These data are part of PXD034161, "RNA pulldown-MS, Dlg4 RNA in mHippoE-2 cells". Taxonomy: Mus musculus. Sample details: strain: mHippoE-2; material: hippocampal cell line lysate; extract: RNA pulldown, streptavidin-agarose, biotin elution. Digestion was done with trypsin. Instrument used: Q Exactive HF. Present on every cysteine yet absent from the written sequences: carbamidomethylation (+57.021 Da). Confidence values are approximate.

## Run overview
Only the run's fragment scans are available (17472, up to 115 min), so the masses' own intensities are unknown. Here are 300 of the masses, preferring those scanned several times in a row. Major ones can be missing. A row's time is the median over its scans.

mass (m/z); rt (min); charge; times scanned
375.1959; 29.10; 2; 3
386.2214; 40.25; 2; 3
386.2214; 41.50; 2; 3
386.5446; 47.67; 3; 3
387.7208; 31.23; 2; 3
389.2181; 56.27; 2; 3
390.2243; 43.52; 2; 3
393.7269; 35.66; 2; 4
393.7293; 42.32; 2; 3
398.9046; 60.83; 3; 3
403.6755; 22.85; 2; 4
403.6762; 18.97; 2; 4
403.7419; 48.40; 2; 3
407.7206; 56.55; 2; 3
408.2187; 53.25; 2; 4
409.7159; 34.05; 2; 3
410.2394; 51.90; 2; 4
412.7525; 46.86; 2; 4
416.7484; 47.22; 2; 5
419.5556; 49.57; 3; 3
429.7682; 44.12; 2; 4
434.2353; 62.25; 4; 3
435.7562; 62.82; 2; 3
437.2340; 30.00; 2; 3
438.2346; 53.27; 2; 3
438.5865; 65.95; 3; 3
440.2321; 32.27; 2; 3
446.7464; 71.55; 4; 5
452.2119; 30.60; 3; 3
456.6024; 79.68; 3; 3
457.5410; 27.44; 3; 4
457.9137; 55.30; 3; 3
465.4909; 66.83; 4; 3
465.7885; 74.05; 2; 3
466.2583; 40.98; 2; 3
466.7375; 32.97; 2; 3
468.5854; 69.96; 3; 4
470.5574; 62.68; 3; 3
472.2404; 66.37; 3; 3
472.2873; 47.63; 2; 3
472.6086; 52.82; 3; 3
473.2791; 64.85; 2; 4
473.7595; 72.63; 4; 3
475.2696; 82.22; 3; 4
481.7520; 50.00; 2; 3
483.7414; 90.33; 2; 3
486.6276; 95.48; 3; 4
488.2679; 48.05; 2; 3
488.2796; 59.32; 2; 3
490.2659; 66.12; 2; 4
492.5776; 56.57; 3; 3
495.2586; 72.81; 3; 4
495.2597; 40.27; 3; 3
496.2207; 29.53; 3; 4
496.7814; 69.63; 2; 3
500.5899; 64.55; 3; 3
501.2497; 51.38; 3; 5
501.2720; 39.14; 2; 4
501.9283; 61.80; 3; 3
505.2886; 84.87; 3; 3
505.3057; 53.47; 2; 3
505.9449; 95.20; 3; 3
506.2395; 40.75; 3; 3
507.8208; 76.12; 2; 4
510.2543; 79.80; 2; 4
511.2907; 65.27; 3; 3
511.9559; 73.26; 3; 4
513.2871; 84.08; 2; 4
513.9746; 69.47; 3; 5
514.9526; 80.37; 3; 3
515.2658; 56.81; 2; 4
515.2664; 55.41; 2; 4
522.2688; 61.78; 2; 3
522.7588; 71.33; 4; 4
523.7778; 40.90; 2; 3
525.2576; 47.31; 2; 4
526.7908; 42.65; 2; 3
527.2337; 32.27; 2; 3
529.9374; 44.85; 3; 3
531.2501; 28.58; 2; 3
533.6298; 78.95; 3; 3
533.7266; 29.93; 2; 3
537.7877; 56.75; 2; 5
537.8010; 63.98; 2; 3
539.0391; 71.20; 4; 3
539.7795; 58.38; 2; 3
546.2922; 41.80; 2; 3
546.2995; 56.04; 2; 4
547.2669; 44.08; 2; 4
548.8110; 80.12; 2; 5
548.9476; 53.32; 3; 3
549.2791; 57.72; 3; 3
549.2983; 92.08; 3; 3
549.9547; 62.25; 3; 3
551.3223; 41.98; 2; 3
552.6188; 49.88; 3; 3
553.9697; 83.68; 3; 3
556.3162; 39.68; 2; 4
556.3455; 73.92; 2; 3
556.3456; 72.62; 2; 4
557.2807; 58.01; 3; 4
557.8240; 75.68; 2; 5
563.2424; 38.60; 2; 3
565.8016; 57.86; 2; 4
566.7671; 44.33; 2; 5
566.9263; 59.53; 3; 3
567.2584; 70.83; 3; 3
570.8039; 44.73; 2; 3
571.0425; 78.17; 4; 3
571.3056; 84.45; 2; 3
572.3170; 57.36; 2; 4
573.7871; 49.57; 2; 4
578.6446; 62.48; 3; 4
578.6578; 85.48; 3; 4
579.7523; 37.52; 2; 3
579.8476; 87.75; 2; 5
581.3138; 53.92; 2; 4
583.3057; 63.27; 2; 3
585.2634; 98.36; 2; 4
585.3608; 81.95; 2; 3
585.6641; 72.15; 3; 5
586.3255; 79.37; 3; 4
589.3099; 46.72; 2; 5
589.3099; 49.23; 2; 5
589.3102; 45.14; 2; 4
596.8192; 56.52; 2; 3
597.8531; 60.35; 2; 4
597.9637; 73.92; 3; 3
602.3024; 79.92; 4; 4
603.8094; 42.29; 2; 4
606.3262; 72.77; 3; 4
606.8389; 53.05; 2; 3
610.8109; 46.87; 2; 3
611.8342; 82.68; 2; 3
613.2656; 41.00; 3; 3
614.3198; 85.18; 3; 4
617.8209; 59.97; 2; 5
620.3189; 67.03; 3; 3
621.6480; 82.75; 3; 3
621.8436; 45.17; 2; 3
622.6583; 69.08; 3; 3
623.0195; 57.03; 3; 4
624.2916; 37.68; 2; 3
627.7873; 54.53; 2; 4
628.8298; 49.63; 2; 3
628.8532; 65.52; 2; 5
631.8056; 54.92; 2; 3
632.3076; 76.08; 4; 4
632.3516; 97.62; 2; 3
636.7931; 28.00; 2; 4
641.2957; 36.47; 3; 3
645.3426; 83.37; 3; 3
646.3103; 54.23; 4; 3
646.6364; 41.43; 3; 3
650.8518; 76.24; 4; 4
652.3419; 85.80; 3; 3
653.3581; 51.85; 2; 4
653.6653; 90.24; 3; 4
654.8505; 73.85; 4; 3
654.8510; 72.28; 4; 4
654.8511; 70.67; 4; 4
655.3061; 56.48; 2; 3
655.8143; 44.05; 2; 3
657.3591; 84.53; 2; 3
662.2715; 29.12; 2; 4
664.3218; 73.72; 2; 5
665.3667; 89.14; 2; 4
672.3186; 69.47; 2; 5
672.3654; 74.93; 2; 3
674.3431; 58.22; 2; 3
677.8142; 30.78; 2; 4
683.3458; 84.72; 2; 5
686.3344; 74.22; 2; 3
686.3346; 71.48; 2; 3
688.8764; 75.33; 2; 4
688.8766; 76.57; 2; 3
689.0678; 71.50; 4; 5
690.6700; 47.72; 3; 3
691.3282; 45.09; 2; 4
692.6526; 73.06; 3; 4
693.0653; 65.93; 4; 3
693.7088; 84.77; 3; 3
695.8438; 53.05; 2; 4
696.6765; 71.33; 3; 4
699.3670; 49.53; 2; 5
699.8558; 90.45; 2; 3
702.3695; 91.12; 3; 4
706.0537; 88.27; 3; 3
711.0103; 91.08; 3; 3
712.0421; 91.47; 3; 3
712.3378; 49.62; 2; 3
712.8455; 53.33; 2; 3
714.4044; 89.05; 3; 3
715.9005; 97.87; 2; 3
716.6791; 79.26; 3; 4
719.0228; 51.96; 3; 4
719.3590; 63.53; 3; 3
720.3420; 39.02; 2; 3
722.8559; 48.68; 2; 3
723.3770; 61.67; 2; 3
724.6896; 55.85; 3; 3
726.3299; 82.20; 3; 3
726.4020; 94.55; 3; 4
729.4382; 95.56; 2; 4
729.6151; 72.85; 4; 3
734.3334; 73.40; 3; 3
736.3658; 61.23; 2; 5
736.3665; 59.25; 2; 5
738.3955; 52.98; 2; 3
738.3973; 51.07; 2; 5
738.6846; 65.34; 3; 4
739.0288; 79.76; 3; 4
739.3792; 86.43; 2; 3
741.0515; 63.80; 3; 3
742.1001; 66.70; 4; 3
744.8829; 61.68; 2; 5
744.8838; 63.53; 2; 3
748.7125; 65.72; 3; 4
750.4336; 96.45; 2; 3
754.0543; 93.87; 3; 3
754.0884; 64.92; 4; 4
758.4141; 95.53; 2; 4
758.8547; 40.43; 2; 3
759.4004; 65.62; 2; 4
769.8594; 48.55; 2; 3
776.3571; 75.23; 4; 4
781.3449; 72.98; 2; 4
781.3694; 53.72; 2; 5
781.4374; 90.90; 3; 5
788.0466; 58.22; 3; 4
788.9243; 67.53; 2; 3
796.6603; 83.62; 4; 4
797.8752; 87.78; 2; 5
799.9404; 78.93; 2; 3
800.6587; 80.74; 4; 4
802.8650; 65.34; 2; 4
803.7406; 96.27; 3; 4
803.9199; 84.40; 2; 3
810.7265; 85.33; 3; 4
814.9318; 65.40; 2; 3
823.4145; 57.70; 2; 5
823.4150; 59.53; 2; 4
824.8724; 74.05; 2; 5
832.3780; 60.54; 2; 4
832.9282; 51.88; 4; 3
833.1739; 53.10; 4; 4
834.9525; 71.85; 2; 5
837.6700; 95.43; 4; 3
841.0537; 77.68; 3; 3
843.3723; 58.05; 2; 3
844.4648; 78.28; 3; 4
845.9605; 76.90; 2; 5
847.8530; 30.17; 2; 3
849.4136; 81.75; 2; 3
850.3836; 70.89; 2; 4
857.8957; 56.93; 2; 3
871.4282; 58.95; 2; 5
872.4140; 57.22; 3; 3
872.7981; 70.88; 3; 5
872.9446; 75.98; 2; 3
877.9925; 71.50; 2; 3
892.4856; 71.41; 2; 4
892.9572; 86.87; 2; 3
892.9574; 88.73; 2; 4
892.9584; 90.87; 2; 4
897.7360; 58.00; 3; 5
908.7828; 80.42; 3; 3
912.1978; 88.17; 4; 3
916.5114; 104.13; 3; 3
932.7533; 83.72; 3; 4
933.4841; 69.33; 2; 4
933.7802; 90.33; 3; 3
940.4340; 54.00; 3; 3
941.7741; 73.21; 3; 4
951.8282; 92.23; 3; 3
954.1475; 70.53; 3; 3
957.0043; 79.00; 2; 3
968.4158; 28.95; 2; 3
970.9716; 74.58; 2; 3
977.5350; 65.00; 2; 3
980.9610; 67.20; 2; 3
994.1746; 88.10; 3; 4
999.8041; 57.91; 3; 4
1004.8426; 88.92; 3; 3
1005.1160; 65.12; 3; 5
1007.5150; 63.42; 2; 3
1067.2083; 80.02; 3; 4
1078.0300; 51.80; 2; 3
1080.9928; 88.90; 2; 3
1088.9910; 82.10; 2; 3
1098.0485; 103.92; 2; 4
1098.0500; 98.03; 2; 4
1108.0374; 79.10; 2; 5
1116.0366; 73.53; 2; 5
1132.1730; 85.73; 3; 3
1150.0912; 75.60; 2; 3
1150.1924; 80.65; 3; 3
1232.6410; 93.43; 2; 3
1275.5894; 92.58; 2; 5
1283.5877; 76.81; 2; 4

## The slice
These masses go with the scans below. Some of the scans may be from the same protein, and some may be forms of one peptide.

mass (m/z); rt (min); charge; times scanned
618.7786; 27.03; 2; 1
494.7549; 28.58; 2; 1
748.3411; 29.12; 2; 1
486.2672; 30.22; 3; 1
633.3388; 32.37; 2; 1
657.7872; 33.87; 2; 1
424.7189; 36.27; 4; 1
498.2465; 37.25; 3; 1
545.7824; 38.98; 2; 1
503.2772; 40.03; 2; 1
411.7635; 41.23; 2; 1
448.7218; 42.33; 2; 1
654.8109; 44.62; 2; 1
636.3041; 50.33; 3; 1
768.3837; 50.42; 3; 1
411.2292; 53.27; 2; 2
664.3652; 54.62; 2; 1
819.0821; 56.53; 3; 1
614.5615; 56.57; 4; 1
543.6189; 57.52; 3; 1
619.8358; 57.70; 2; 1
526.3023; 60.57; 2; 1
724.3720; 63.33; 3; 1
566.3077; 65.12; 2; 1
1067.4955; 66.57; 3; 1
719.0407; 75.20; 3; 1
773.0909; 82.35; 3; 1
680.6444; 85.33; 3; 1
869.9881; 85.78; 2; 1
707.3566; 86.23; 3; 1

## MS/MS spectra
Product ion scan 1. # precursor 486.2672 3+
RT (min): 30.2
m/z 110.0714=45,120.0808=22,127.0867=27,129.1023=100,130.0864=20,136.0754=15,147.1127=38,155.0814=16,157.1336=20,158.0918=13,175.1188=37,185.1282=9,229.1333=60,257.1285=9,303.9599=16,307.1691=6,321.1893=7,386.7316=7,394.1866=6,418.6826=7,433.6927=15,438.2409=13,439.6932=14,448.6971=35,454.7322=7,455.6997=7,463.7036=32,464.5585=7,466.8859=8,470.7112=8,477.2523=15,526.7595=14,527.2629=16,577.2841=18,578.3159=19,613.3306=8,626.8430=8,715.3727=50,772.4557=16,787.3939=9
Interpretation: no peptide assigned

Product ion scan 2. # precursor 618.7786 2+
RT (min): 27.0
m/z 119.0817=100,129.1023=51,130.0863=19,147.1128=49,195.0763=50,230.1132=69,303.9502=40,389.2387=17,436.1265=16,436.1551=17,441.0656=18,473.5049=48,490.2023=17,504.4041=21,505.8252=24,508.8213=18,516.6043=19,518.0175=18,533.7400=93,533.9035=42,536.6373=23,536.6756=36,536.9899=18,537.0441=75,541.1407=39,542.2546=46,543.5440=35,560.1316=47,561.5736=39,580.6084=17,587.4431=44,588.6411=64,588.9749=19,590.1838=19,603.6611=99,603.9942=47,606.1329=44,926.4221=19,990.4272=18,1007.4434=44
Interpretation: TQQM[Oxidation]NNDLEK
Certainty: fairly confident
Other contenders: none close
Ion assignments:
| m/z | ion |
|---|---|
| 129.1023 | y1-18 |
| 130.0863 | y1-17 |
| 147.1128 | y1 |
| 230.1132 | b2 |
| 389.2387 | y3 |
| 990.4272 | y8-17 |
| 1007.4434 | y8 |

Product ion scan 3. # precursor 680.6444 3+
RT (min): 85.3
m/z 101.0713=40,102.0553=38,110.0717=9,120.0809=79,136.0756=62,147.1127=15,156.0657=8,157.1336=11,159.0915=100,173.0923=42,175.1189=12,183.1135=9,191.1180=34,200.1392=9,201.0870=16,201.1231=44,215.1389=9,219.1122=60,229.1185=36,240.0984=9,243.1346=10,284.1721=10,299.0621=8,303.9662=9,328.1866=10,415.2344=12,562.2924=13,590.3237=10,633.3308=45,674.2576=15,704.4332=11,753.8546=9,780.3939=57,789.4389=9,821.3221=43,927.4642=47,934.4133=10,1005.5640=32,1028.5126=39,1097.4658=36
Interpretation: AEWEQVTVYLFCDDHK
Certainty: fairly confident
Other contenders: none close
Ion assignments:
| m/z | ion |
|---|---|
| 101.0713 | immonium Q |
| 102.0553 | immonium E |
| 110.0717 | immonium H |
| 120.0809 | immonium F |
| 136.0756 | immonium Y |
| 147.1127 | y1 |
| 159.0915 | immonium W |
| 173.0923 | a2 |
| 183.1135 | VT-18 internal |
| 201.0870 | b2 |
| 201.1231 | VT internal |
| 284.1721 | y2 |
| 674.2576 | y5 |
| 753.8546 | y12-18^2 |
| 821.3221 | y6 |
| 934.4133 | y7 |
| 1097.4658 | y8 |
Looks chimeric with: FALTFFASATQR/2 at m/z 680.36, with y1 175.1189, b2 219.1122, y5 562.2924, y6 633.3308, y8 927.4642, y9 1028.5126

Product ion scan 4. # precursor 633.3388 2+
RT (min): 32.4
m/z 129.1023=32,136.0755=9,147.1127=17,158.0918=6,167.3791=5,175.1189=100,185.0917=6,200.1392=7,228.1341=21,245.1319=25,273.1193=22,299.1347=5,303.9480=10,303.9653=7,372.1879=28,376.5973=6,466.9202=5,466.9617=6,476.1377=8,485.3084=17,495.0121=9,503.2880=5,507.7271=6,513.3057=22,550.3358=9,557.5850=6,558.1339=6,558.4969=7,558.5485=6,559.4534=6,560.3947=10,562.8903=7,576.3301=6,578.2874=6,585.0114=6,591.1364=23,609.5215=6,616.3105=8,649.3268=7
Interpretation: no peptide assigned

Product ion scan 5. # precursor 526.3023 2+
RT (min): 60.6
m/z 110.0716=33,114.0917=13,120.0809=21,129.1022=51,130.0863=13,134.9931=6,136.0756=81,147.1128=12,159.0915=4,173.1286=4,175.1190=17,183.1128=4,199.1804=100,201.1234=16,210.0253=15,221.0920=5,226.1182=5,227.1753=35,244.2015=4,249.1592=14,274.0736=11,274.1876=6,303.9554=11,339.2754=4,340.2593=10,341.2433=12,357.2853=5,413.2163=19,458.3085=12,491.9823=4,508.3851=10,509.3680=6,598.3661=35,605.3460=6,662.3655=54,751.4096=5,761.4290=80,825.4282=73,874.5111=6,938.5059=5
Interpretation: LLYGM[Oxidation]ALVR
Certainty: confident
Other contenders: none close
Ion assignments:
| m/z | ion |
|---|---|
| 136.0756 | immonium Y |
| 175.1190 | y1 |
| 199.1804 | a2 |
| 221.0920 | YG internal |
| 227.1753 | b2 |
| 274.1876 | y2 |
| 413.2163 | y7^2 |
| 458.3085 | y4 |
| 598.3661 | y6-64 |
| 605.3460 | y5 |
| 662.3655 | y6 |
| 761.4290 | y7-64 |
| 825.4282 | y7 |
| 874.5111 | y8-64 |
| 938.5059 | y8 |

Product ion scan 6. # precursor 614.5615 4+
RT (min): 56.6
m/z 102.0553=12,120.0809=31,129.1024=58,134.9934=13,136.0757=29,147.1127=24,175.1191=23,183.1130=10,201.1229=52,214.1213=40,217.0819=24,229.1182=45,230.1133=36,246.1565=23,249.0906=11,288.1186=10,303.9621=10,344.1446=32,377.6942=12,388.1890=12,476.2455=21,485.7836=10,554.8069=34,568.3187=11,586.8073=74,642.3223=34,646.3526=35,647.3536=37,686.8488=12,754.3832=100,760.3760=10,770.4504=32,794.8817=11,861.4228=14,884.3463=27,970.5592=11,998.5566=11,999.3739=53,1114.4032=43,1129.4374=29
Interpretation: GRPVSAADLSEAEPTLTHM[Oxidation]SITR
Certainty: fairly confident
Other contenders: none close
Ion assignments:
| m/z | ion |
|---|---|
| 102.0553 | immonium E |
| 175.1191 | y1 |
| 230.1133 | SAA internal |
| 288.1186 | SEA internal |
| 377.6942 | b8^2 |
| 554.8069 | y10-64^2 |
| 568.3187 | b6 |
| 586.8073 | y10^2 |
| 686.8488 | y12^2 |
| 754.3832 | b8 |
| 760.3760 | y6 |
| 794.8817 | y14^2 |
| 861.4228 | y7 |

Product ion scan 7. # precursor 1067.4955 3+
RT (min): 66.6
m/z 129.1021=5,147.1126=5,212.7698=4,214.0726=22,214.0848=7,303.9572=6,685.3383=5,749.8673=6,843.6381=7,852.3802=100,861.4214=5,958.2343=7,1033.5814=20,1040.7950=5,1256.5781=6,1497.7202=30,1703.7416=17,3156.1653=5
Interpretation: APYTLDTLHEDLQPPGTNCESEESIQQK
Certainty: tentative
Other contenders: none close
Ion assignments:
| m/z | ion |
|---|---|
| 129.1021 | y1-18 |
| 147.1126 | y1 |
| 685.3383 | b12^2 |
| 852.3802 | y15^2 |
| 1256.5781 | b11 |
| 1497.7202 | b13 |
| 1703.7416 | y15 |

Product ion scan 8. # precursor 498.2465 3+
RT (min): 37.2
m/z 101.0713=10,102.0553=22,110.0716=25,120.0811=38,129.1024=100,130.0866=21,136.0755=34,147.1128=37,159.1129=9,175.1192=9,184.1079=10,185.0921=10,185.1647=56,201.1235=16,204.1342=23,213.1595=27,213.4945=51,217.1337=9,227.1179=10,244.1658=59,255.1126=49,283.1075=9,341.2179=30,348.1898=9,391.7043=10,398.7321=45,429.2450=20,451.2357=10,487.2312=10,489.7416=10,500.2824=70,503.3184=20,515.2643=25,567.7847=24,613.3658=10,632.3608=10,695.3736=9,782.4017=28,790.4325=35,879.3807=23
Interpretation: NPFSEQGTEEVKK
Certainty: fairly confident
Other contenders: none close
Ion assignments:
| m/z | ion |
|---|---|
| 101.0713 | immonium Q |
| 102.0553 | immonium E |
| 120.0811 | immonium F |
| 129.1024 | y1-18 |
| 130.0866 | y1-17 |
| 147.1128 | y1 |
| 184.1079 | a2 |
| 451.2357 | y8-17^2 |
| 503.3184 | y4 |
| 515.2643 | y9-18^2 |
| 567.7847 | y10^2 |
| 632.3608 | y5 |
| 790.4325 | y7 |

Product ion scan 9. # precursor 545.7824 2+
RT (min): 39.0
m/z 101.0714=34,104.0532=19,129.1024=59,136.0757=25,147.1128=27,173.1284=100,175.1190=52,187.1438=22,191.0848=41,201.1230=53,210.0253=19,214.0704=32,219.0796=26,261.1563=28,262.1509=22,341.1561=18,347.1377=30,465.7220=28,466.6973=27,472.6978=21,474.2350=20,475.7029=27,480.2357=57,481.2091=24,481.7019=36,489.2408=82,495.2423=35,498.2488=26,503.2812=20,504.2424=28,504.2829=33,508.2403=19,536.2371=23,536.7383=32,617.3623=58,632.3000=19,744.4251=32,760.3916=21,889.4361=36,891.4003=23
Interpretation: M[Oxidation]AQLQLENK
Certainty: confident
Other contenders: none close
Ion assignments:
| m/z | ion |
|---|---|
| 101.0714 | immonium Q |
| 104.0532 | immonium M |
| 129.1024 | y1-18 |
| 147.1128 | y1 |
| 191.0848 | a2 |
| 219.0796 | b2 |
| 261.1563 | y2 |
| 347.1377 | b3 |
| 503.2812 | y4 |
| 744.4251 | y6 |

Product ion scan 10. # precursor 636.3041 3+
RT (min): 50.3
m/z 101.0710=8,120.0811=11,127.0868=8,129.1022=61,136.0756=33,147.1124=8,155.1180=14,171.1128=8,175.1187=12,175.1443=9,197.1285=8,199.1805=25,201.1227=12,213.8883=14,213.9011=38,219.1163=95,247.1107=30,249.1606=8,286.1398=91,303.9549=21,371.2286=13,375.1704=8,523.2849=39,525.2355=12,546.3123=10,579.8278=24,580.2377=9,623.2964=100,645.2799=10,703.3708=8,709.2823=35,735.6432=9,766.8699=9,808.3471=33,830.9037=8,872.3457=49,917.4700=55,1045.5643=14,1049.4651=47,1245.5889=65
Interpretation: M[Oxidation]VQSSIPVSGEDDKWGR
Certainty: fairly confident
Other contenders: none close
Ion assignments:
| m/z | ion |
|---|---|
| 101.0710 | immonium Q |
| 175.1187 | y1 |
| 219.1163 | a2 |
| 247.1107 | b2 |
| 375.1704 | b3 |
| 525.2355 | y9^2 |
| 546.3123 | y4 |
| 623.2964 | y11^2 |
| 766.8699 | y14^2 |
| 830.9037 | y15^2 |
| 1049.4651 | y9 |
| 1245.5889 | y11 |
Looks chimeric with: LGDLYEEEM[Oxidation]R/2 at m/z 635.78, with b2 171.1128, b3 286.1398, y4 580.2377, y5 709.2823, y6 872.3457

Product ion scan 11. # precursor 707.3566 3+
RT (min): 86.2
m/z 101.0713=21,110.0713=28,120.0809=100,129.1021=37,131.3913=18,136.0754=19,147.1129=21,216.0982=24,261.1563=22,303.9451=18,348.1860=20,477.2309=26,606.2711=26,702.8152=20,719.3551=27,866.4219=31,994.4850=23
Interpretation: AGSPGSEVVTLQQFLEESNK
Certainty: fairly confident
Other contenders: none close
Ion assignments:
| m/z | ion |
|---|---|
| 101.0713 | a2 |
| 120.0809 | immonium F |
| 129.1021 | y1-18 |
| 147.1129 | y1 |
| 216.0982 | b3 |
| 261.1563 | y2 |
| 348.1860 | y3 |
| 477.2309 | y4 |
| 606.2711 | y5 |
| 719.3551 | y6 |
| 866.4219 | y7 |
| 994.4850 | y8 |

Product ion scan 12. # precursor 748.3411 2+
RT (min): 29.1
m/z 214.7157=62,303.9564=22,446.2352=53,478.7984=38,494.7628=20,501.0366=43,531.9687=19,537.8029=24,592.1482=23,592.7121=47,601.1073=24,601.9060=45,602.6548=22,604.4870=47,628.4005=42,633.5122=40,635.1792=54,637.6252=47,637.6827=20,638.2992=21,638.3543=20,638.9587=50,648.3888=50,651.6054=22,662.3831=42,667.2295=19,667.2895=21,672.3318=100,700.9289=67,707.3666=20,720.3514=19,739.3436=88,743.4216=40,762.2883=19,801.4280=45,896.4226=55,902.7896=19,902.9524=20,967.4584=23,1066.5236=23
Interpretation: GNEEVASHPEPSSR
Certainty: fairly confident
Other contenders: none close
Ion assignments:
| m/z | ion |
|---|---|
| 446.2352 | y4 |
| 672.3318 | y6 |
| 739.3436 | parent-18^2 |
| 896.4226 | y8 |
| 967.4584 | y9 |
| 1066.5236 | y10 |

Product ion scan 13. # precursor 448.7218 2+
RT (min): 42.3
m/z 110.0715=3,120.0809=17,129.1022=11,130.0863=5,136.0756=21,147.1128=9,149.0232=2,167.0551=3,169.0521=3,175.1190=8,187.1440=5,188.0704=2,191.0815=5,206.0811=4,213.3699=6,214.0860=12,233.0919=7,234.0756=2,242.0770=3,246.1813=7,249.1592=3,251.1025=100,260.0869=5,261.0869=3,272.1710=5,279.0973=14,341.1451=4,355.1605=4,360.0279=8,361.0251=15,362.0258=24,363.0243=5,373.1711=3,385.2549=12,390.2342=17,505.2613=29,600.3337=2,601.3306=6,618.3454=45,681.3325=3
Interpretation: DYLDGSVK
Certainty: confident
Other contenders: none close
Ion assignments:
| m/z | ion |
|---|---|
| 129.1022 | y1-18 |
| 130.0863 | y1-17 |
| 136.0756 | immonium Y |
| 147.1128 | y1 |
| 242.0770 | DGS-18 internal |
| 246.1813 | y2 |
| 251.1025 | a2 |
| 260.0869 | DGS internal |
| 261.0869 | b2-18 |
| 279.0973 | b2 |
| 373.1711 | LDGS internal |
| 390.2342 | y4 |
| 505.2613 | y5 |
| 600.3337 | y6-18 |
| 618.3454 | y6 |

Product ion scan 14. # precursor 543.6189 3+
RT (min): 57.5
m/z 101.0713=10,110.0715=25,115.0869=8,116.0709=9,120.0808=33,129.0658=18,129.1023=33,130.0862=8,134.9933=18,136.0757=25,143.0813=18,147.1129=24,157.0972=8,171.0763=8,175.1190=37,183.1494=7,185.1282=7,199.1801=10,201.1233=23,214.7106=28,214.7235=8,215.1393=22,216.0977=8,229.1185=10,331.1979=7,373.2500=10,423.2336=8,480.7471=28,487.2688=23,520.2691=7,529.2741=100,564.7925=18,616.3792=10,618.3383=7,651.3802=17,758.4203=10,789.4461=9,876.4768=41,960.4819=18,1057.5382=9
Interpretation: GASTLAAPN[Deamidated]GHYILSR
Certainty: confident
Other contenders: none close
Ion assignments:
| m/z | ion |
|---|---|
| 101.0713 | a2 |
| 110.0715 | immonium H |
| 115.0869 | AA-28 internal |
| 129.0658 | b2 |
| 136.0757 | immonium Y |
| 143.0813 | AA internal |
| 175.1190 | y1 |
| 185.1282 | LA internal |
| 201.1233 | LS internal |
| 215.1393 | TL internal |
| 216.0977 | b3 |
| 423.2336 | y7^2 |
| 480.7471 | y8^2 |
| 520.2691 | y9-18^2 |
| 529.2741 | y9^2 |
| 564.7925 | y10^2 |
| 651.3802 | y5 |
| 960.4819 | y8 |
| 1057.5382 | y9 |

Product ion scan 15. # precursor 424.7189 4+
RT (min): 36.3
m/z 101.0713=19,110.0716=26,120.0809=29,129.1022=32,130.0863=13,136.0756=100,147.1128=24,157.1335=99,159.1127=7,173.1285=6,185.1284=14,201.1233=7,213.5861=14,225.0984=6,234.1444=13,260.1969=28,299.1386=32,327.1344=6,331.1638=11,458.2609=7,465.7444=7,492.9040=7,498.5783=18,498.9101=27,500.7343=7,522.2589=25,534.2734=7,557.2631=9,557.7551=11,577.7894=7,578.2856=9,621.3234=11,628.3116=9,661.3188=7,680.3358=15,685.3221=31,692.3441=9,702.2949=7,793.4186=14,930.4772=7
Interpretation: AIQGATSHHLGQNFSK
Certainty: confident
Other contenders: none close
Ion assignments:
| m/z | ion |
|---|---|
| 101.0713 | immonium Q |
| 110.0716 | immonium H |
| 120.0809 | immonium F |
| 129.1022 | y1-18 |
| 130.0863 | y1-17 |
| 147.1128 | y1 |
| 157.1335 | a2 |
| 185.1284 | b2 |
| 234.1444 | y2 |
| 465.7444 | y8^2 |
| 534.2734 | y9^2 |
| 577.7894 | y10^2 |
| 578.2856 | y10^2 iso1 |
| 628.3116 | y11^2 |
| 680.3358 | y6 |
| 692.3441 | y13^2 |
| 793.4186 | y7 |
| 930.4772 | y8 |

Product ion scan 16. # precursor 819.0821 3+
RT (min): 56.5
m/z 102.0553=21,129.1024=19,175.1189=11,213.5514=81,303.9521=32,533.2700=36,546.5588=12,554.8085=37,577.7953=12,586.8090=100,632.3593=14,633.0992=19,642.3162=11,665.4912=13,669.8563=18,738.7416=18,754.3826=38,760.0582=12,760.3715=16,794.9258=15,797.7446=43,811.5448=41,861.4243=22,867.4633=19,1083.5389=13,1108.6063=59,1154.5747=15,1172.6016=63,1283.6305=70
Same neutral mass as scan 6, in a different charge state and at about the same time. Shared peaks include that scan's b8, y1, y6, y7 and y10^2.
Interpretation: GRPVSAADLSEAEPTLTHM[Oxidation]SITR
Certainty: fairly confident
Other contenders: none close
Ion assignments:
| m/z | ion |
|---|---|
| 102.0553 | immonium E |
| 175.1189 | y1 |
| 533.2700 | b11-18^2 |
| 554.8085 | y10-64^2 |
| 577.7953 | b12^2 |
| 586.8090 | y10^2 |
| 642.3162 | b13^2 |
| 754.3826 | b8 |
| 760.3715 | y6 |
| 797.7446 | parent-64^3 |
| 861.4243 | y7 |
| 867.4633 | b9 |
| 1083.5389 | b11 |
| 1108.6063 | y10-64 |
| 1154.5747 | b12 |
| 1172.6016 | y10 |
| 1283.6305 | b13 |

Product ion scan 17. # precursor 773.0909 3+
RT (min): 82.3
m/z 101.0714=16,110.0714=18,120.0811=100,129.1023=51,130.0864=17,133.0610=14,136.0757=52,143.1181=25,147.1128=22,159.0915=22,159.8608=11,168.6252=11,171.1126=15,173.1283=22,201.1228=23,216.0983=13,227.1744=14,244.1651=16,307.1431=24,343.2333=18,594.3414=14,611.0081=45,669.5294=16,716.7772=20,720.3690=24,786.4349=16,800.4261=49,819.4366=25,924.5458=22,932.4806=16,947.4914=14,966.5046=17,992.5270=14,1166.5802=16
Interpretation: KIVAPTVSQINAEFVTQLACK
Certainty: fairly confident
Other contenders: none close
Ion assignments:
| m/z | ion |
|---|---|
| 101.0714 | immonium Q |
| 120.0811 | immonium F |
| 129.1023 | y1-18 |
| 130.0864 | y1-17 |
| 147.1128 | y1 |
| 307.1431 | y2 |
| 720.3690 | y6 |
| 819.4366 | y7 |
| 924.5458 | b9 |
| 966.5046 | y8 |
| 1166.5802 | y10 |

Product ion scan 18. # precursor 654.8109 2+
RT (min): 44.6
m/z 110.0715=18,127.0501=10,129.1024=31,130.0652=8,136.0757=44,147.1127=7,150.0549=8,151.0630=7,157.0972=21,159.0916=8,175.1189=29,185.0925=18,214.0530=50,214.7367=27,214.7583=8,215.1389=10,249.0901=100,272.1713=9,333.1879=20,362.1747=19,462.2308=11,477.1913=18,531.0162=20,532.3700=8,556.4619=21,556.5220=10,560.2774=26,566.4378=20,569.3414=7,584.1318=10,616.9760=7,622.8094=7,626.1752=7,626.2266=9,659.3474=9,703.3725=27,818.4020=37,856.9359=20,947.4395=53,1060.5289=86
Interpretation: TM[Oxidation]LEDQLEGTR
Certainty: confident
Other contenders: none close
Ion assignments:
| m/z | ion |
|---|---|
| 175.1189 | y1 |
| 185.0925 | b2-64 |
| 249.0901 | b2 |
| 333.1879 | y3 |
| 362.1747 | b3 |
| 462.2308 | y4 |
| 622.8094 | parent-64^2 |
| 703.3725 | y6 |
| 818.4020 | y7 |
| 947.4395 | y8 |
| 1060.5289 | y9 |

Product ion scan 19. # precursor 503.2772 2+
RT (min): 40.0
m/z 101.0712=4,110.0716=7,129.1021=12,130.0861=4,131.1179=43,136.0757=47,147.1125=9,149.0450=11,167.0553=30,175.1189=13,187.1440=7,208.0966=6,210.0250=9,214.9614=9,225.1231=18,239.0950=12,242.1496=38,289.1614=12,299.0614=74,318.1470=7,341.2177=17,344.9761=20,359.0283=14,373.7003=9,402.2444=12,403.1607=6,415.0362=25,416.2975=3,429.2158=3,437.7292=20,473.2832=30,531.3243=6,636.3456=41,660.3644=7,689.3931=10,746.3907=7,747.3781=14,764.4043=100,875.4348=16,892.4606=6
Interpretation: LQQYALNR
Certainty: confident
Other contenders: none close
Ion assignments:
| m/z | ion |
|---|---|
| 101.0712 | immonium Q |
| 136.0757 | immonium Y |
| 175.1189 | y1 |
| 225.1231 | b2-17 |
| 242.1496 | b2 |
| 289.1614 | y2 |
| 402.2444 | y3 |
| 473.2832 | y4 |
| 636.3456 | y5 |
| 747.3781 | y6-17 |
| 764.4043 | y6 |
| 875.4348 | y7-17 |
| 892.4606 | y7 |

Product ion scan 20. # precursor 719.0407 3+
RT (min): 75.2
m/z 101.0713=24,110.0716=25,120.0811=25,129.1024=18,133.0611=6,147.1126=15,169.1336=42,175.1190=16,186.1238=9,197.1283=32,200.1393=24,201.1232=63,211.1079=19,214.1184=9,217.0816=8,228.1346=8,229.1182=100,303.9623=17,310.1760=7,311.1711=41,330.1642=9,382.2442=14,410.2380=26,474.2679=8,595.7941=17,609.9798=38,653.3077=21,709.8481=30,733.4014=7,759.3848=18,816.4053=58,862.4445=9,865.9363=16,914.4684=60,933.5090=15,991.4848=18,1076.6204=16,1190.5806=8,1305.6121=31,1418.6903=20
Interpretation: EVVPVNVLDAQEEMKEVAR
Certainty: confident
Other contenders: none close
Ion assignments:
| m/z | ion |
|---|---|
| 101.0713 | immonium Q |
| 169.1336 | VP-28 internal |
| 175.1190 | y1 |
| 186.1238 | VN-28 internal |
| 197.1283 | VP internal |
| 201.1232 | a2 |
| 211.1079 | b2-18 |
| 214.1184 | VN internal |
| 229.1182 | b2 |
| 310.1760 | b3-18 |
| 311.1711 | PVN internal |
| 410.2380 | VPVN internal |
| 474.2679 | y4 |
| 595.7941 | y10^2 |
| 609.9798 | y16^3 |
| 653.3077 | y11^2 |
| 709.8481 | y12^2 |
| 733.4014 | y6 |
| 759.3848 | y13^2 |
| 816.4053 | y14^2 |
| 862.4445 | y7 |
| 865.9363 | y15^2 |
| 914.4684 | y16^2 |
| 991.4848 | y8 |
| 1190.5806 | y10 |
| 1305.6121 | y11 |
| 1418.6903 | y12 |

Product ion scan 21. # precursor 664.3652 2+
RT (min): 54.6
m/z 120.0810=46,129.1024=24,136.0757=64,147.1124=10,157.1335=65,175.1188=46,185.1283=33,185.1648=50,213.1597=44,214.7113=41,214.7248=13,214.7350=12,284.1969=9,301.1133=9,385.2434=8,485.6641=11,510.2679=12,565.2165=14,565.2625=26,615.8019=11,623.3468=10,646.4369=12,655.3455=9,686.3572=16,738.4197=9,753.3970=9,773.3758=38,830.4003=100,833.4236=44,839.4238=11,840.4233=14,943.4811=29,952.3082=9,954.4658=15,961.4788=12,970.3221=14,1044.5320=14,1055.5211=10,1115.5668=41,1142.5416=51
Interpretation: VLATLGPEESVGR
Certainty: confident
Other contenders: none close
Ion assignments:
| m/z | ion |
|---|---|
| 175.1188 | y1 |
| 185.1648 | a2 |
| 213.1597 | b2 |
| 284.1969 | b3 |
| 385.2434 | b4 |
| 773.3758 | y7 |
| 830.4003 | y8 |
| 943.4811 | y9 |
| 1044.5320 | y10 |
| 1115.5668 | y11 |

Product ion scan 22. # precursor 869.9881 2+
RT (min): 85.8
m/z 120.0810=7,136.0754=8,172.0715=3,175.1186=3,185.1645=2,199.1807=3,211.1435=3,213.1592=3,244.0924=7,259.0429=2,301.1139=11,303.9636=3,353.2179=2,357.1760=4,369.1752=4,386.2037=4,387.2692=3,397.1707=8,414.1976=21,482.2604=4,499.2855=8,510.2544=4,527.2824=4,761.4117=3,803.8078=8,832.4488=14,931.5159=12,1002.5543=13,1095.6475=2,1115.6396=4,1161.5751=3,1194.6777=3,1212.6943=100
Interpretation: LGNELPLAVASTADLVR
Certainty: confident
Other contenders: none close
Ion assignments:
| m/z | ion |
|---|---|
| 172.0715 | GN internal |
| 175.1186 | y1 |
| 185.1645 | LV-28 internal |
| 211.1435 | LP internal |
| 213.1592 | LV internal |
| 244.0924 | NE internal |
| 301.1139 | GNE internal |
| 357.1760 | NEL internal |
| 386.2037 | a4 |
| 387.2692 | y3 |
| 397.1707 | b4-17 |
| 414.1976 | b4 |
| 499.2855 | a5 |
| 510.2544 | b5-17 |
| 527.2824 | b5 |
| 761.4117 | y7 |
| 832.4488 | y8 |
| 931.5159 | y9 |
| 1002.5543 | y10 |
| 1115.6396 | y11 |
| 1194.6777 | y12-18 |
| 1212.6943 | y12 |

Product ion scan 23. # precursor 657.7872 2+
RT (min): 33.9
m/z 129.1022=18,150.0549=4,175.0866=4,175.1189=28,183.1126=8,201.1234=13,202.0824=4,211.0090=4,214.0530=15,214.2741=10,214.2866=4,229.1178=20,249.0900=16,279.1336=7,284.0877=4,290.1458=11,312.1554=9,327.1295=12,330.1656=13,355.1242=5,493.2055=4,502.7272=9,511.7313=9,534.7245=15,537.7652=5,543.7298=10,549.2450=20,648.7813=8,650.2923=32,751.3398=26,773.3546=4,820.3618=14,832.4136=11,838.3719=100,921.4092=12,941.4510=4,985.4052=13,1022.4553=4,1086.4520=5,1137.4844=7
Interpretation: LDTM[Oxidation]STTCVDR
Certainty: confident
Other contenders: none close
Ion assignments:
| m/z | ion |
|---|---|
| 175.1189 | y1 |
| 201.1234 | a2 |
| 229.1178 | b2 |
| 249.0900 | TM[Oxidation] internal |
| 290.1458 | y2 |
| 312.1554 | b3-18 |
| 330.1656 | b3 |
| 493.2055 | y8^2 |
| 511.7313 | y9-64^2 |
| 534.7245 | y9-18^2 |
| 543.7298 | y9^2 |
| 549.2450 | y4 |
| 648.7813 | parent-18^2 |
| 650.2923 | y5 |
| 751.3398 | y6 |
| 820.3618 | y7-18 |
| 838.3719 | y7 |
| 921.4092 | y8-64 |
| 985.4052 | y8 |
| 1022.4553 | y9-64 |
| 1086.4520 | y9 |
| 1137.4844 | y10-64 |

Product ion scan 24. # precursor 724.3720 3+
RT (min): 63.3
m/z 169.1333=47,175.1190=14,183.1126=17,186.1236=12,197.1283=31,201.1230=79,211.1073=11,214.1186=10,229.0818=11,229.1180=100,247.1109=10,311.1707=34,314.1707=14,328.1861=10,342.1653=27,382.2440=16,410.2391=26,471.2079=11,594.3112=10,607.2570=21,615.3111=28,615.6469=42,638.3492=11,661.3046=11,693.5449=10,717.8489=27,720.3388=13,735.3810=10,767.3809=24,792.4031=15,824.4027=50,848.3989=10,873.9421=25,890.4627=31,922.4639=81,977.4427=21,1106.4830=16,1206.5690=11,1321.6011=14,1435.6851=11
Relative to scan 20, the neutral mass is about 15.99 Da heavier. Shared peaks include scan 20's b2 and y1. Moved by the same mass, divided by the ion's charge: scan 20's y10 to 1206.5690, y11 to 1321.6011, y11^2 to 661.3046, y12^2 to 717.8489, y13^2 to 767.3809.
Interpretation: EVVPVNVLDAQEEM[Oxidation]KEVAR
Certainty: confident
Other contenders: none close
Ion assignments:
| m/z | ion |
|---|---|
| 169.1333 | VP-28 internal |
| 175.1190 | y1 |
| 186.1236 | VN-28 internal |
| 197.1283 | VP internal |
| 201.1230 | a2 |
| 211.1073 | b2-18 |
| 214.1186 | VN internal |
| 229.1180 | b2 |
| 311.1707 | PVN internal |
| 328.1861 | b3 |
| 410.2391 | VPVN internal |
| 615.3111 | y16^3 |
| 615.6469 | y16^3 iso1 |
| 638.3492 | b6 |
| 661.3046 | y11^2 |
| 717.8489 | y12^2 |
| 735.3810 | y13-64^2 |
| 767.3809 | y13^2 |
| 792.4031 | y14-64^2 |
| 824.4027 | y14^2 |
| 873.9421 | y15^2 |
| 890.4627 | y16-64^2 |
| 922.4639 | y16^2 |
| 1206.5690 | y10 |
| 1321.6011 | y11 |

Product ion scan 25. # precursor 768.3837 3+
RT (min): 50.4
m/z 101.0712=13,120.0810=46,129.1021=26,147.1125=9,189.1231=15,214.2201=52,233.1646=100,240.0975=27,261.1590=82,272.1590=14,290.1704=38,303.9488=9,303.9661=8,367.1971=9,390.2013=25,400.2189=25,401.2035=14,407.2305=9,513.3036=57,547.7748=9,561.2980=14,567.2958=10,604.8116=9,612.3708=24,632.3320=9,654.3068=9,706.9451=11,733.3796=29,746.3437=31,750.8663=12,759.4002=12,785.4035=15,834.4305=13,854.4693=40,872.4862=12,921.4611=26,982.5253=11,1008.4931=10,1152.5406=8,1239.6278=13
Interpretation: LPVSVDSSPPTAGSSSTTASNVNK
Certainty: fairly confident
Other contenders: none close
Ion assignments:
| m/z | ion |
|---|---|
| 129.1021 | y1-18 |
| 147.1125 | y1 |
| 367.1971 | y7^2 |
| 401.2035 | VSVD internal |
| 561.2980 | y5 |
| 632.3320 | y6 |
| 654.3068 | y14-17^2 |
| 733.3796 | y7 |
| 750.8663 | y16-18^2 |
| 785.4035 | b8 |
| 834.4305 | y8 |
| 921.4611 | y9 |
| 1008.4931 | y10 |
| 1152.5406 | y12 |

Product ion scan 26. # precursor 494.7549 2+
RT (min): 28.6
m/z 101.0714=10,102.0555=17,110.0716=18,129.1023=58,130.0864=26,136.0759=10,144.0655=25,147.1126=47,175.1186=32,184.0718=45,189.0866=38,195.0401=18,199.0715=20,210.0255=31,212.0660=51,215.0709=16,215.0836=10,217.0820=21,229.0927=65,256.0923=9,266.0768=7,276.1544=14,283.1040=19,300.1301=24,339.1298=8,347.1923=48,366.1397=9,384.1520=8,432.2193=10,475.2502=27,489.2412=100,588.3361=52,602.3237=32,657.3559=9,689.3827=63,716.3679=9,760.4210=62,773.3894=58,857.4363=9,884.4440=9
Interpretation: NNATLQAEK
Certainty: confident
Other contenders: none close
Ion assignments:
| m/z | ion |
|---|---|
| 101.0714 | immonium Q |
| 102.0555 | immonium E |
| 129.1023 | y1-18 |
| 130.0864 | y1-17 |
| 147.1126 | y1 |
| 212.0660 | b2-17 |
| 229.0927 | b2 |
| 276.1544 | y2 |
| 283.1040 | b3-17 |
| 300.1301 | b3 |
| 347.1923 | y3 |
| 384.1520 | b4-17 |
| 475.2502 | y4 |
| 588.3361 | y5 |
| 689.3827 | y6 |
| 760.4210 | y7 |
| 857.4363 | y8-17 |
Looks chimeric with: DTGNIGQER/2 at m/z 495.23, with y1 175.1186, b2 217.0820, y3 432.2193, y4 489.2412, y5 602.3237, y6 716.3679, y7 773.3894

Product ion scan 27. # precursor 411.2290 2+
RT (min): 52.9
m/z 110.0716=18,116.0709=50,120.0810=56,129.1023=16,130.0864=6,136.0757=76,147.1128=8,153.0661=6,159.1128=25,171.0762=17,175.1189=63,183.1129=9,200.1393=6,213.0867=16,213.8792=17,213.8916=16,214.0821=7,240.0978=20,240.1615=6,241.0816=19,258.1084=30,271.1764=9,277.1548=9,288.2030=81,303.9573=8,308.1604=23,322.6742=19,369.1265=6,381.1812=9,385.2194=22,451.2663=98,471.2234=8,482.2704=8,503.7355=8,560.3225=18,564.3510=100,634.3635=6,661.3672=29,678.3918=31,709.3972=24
Interpretation: AGEIIYR
Certainty: leaning
Other contenders: none close
Ion assignments:
| m/z | ion |
|---|---|
| 136.0757 | immonium Y |
| 175.1189 | y1 |
| 240.0978 | b3-18 |
| 258.1084 | b3 |
| 451.2663 | y3 |
| 564.3510 | y4 |

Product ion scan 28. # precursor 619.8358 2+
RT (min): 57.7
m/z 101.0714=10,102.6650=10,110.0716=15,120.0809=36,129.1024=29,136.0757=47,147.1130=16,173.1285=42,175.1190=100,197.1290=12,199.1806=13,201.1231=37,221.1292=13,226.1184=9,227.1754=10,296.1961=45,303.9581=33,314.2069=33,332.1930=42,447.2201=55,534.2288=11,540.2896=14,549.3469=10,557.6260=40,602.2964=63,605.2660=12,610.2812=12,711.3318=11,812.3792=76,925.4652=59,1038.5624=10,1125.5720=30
Interpretation: ISILTTYN[Deamidated]GQK
Certainty: confident
Other contenders: none close
Ion assignments:
| m/z | ion |
|---|---|
| 101.0714 | immonium Q |
| 129.1024 | y1-18 |
| 136.0757 | immonium Y |
| 147.1130 | y1 |
| 173.1285 | a2 |
| 199.1806 | IL-28 internal |
| 201.1231 | b2 |
| 227.1754 | IL internal |
| 296.1961 | b3-18 |
| 314.2069 | b3 |
| 332.1930 | y3 |
| 447.2201 | y4 |
| 610.2812 | y5 |
| 711.3318 | y6 |
| 812.3792 | y7 |
| 925.4652 | y8 |
| 1125.5720 | y10 |

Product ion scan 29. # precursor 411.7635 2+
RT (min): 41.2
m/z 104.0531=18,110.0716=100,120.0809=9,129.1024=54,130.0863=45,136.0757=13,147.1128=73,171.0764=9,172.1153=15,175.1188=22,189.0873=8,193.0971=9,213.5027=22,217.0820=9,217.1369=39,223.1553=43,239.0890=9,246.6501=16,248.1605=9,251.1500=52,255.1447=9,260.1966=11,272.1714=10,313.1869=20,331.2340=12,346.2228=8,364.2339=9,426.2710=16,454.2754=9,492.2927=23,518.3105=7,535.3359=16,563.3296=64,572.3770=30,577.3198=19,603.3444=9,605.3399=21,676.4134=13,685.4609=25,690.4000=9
Interpretation: HLLQAIK
Certainty: confident
Other contenders: none close
Ion assignments:
| m/z | ion |
|---|---|
| 110.0716 | immonium H |
| 129.1024 | y1-18 |
| 130.0863 | y1-17 |
| 147.1128 | y1 |
| 223.1553 | a2 |
| 246.6501 | b4^2 |
| 251.1500 | b2 |
| 260.1966 | y2 |
| 313.1869 | LQA internal |
| 331.2340 | y3 |
| 346.2228 | b3-18 |
| 364.2339 | b3 |
| 426.2710 | LLQA internal |
| 492.2927 | b4 |
| 535.3359 | a5 |
| 563.3296 | b5 |
| 572.3770 | y5 |
| 676.4134 | b6 |
| 685.4609 | y6 |

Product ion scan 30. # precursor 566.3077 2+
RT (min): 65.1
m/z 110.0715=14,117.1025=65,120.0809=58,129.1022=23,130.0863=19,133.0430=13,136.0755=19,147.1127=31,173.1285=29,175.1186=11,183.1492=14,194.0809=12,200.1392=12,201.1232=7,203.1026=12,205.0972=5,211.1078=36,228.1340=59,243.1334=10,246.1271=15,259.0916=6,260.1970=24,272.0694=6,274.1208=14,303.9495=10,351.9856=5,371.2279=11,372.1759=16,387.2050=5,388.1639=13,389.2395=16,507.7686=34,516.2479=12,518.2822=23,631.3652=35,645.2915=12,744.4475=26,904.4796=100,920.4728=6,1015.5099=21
Interpretation: VQCILEELK
Certainty: confident
Other contenders: none close
Ion assignments:
| m/z | ion |
|---|---|
| 129.1022 | y1-18 |
| 130.0863 | y1-17 |
| 133.0430 | immonium C(cam) |
| 147.1127 | y1 |
| 200.1392 | a2 |
| 211.1078 | b2-17 |
| 228.1340 | b2 |
| 243.1334 | LE internal |
| 246.1271 | CI-28 internal |
| 259.0916 | EE internal |
| 260.1970 | y2 |
| 274.1208 | CI internal |
| 371.2279 | y3-18 |
| 372.1759 | LEE internal |
| 387.2050 | CIL internal |
| 388.1639 | b3 |
| 389.2395 | y3 |
| 507.7686 | y8-18^2 |
| 516.2479 | CILE internal |
| 518.2822 | y4 |
| 631.3652 | y5 |
| 744.4475 | y6 |
| 904.4796 | y7 |
| 1015.5099 | y8-17 |

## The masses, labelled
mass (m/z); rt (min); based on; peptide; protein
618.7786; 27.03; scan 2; TQQM[Oxidation]NNDLEK; Ccdc88a
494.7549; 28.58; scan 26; NNATLQAEK; Ccdc88a
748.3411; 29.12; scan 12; GNEEVASHPEPSSR; Las1l
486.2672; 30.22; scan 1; no label; -
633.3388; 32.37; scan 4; no label; -
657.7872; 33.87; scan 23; LDTM[Oxidation]STTCVDR; Ncbp1
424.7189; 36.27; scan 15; AIQGATSHHLGQNFSK; Eprs1
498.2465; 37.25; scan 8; NPFSEQGTEEVKK; Ccdc88a
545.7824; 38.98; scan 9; M[Oxidation]AQLQLENK; Ccdc88a
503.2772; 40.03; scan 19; LQQYALNR; Las1l
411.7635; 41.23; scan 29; HLLQAIK; Las1l
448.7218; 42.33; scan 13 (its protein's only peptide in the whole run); DYLDGSVK; L factor type I (LF1) (rests on one peptide)
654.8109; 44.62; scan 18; TM[Oxidation]LEDQLEGTR; Ccdc88a
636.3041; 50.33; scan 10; M[Oxidation]VQSSIPVSGEDDKWGR; Ccdc88a
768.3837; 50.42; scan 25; LPVSVDSSPPTAGSSSTTASNVNK; Ccdc88a
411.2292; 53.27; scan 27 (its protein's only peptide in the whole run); AGEIIYR (uncertain); St7l, if the peptide is right (rests on one peptide)
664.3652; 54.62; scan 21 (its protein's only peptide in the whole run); VLATLGPEESVGR; Fanca (rests on one peptide)
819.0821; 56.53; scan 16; GRPVSAADLSEAEPTLTHM[Oxidation]SITR; Sirt7
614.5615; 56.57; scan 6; GRPVSAADLSEAEPTLTHM[Oxidation]SITR; Sirt7
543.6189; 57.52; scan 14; GASTLAAPN[Deamidated]GHYILSR; Irs1
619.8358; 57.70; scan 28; ISILTTYN[Deamidated]GQK; Aqr
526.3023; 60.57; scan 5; LLYGM[Oxidation]ALVR; Las1l
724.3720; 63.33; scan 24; EVVPVNVLDAQEEM[Oxidation]KEVAR; Eprs1
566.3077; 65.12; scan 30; VQCILEELK; Las1l
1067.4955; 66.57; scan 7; APYTLDTLHEDLQPPGTNCESEESIQQK (uncertain); Las1l, if the peptide is right
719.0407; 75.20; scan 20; EVVPVNVLDAQEEMKEVAR; Eprs1
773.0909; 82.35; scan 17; KIVAPTVSQINAEFVTQLACK; Aqr
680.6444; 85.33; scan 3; AEWEQVTVYLFCDDHK; Las1l
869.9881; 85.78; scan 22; LGNELPLAVASTADLVR; Las1l
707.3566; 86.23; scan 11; AGSPGSEVVTLQQFLEESNK; Ccdc88a

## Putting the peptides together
- Scans 2, 8, 9, 10, 11, 18, 25 and 26: 8 peptides of Girdin (Ccdc88a, Q5SNZ0). These scans cover residues 111-123, 361-371, 720-728, 918-927, 1016-1032, 1054-1062, 1675-1694 and 1833-1856 of its 1873 residues.
- Scans 3, 5, 12, 19, 22, 29 and 30: 7 peptides of Ribosomal biogenesis protein LAS1L (Las1l, A2BE28). These scans cover residues 34-57, 65-81, 98-106, 232-245, 273-279 and 288-296 of its 776 residues. Scan 7 may belong here too.
- Scans 15, 20 and 24: 2 peptides of Bifunctional glutamate/proline--tRNA ligase (Eprs1, Q8CGC7). These scans cover residues 514-532 and 1235-1250 of its 1512 residues.
- Scans 17 and 28: 2 peptides of RNA helicase aquarius (Aqr, Q8CFQ3). These scans cover residues 9-29 and 1228-1238 of its 1481 residues.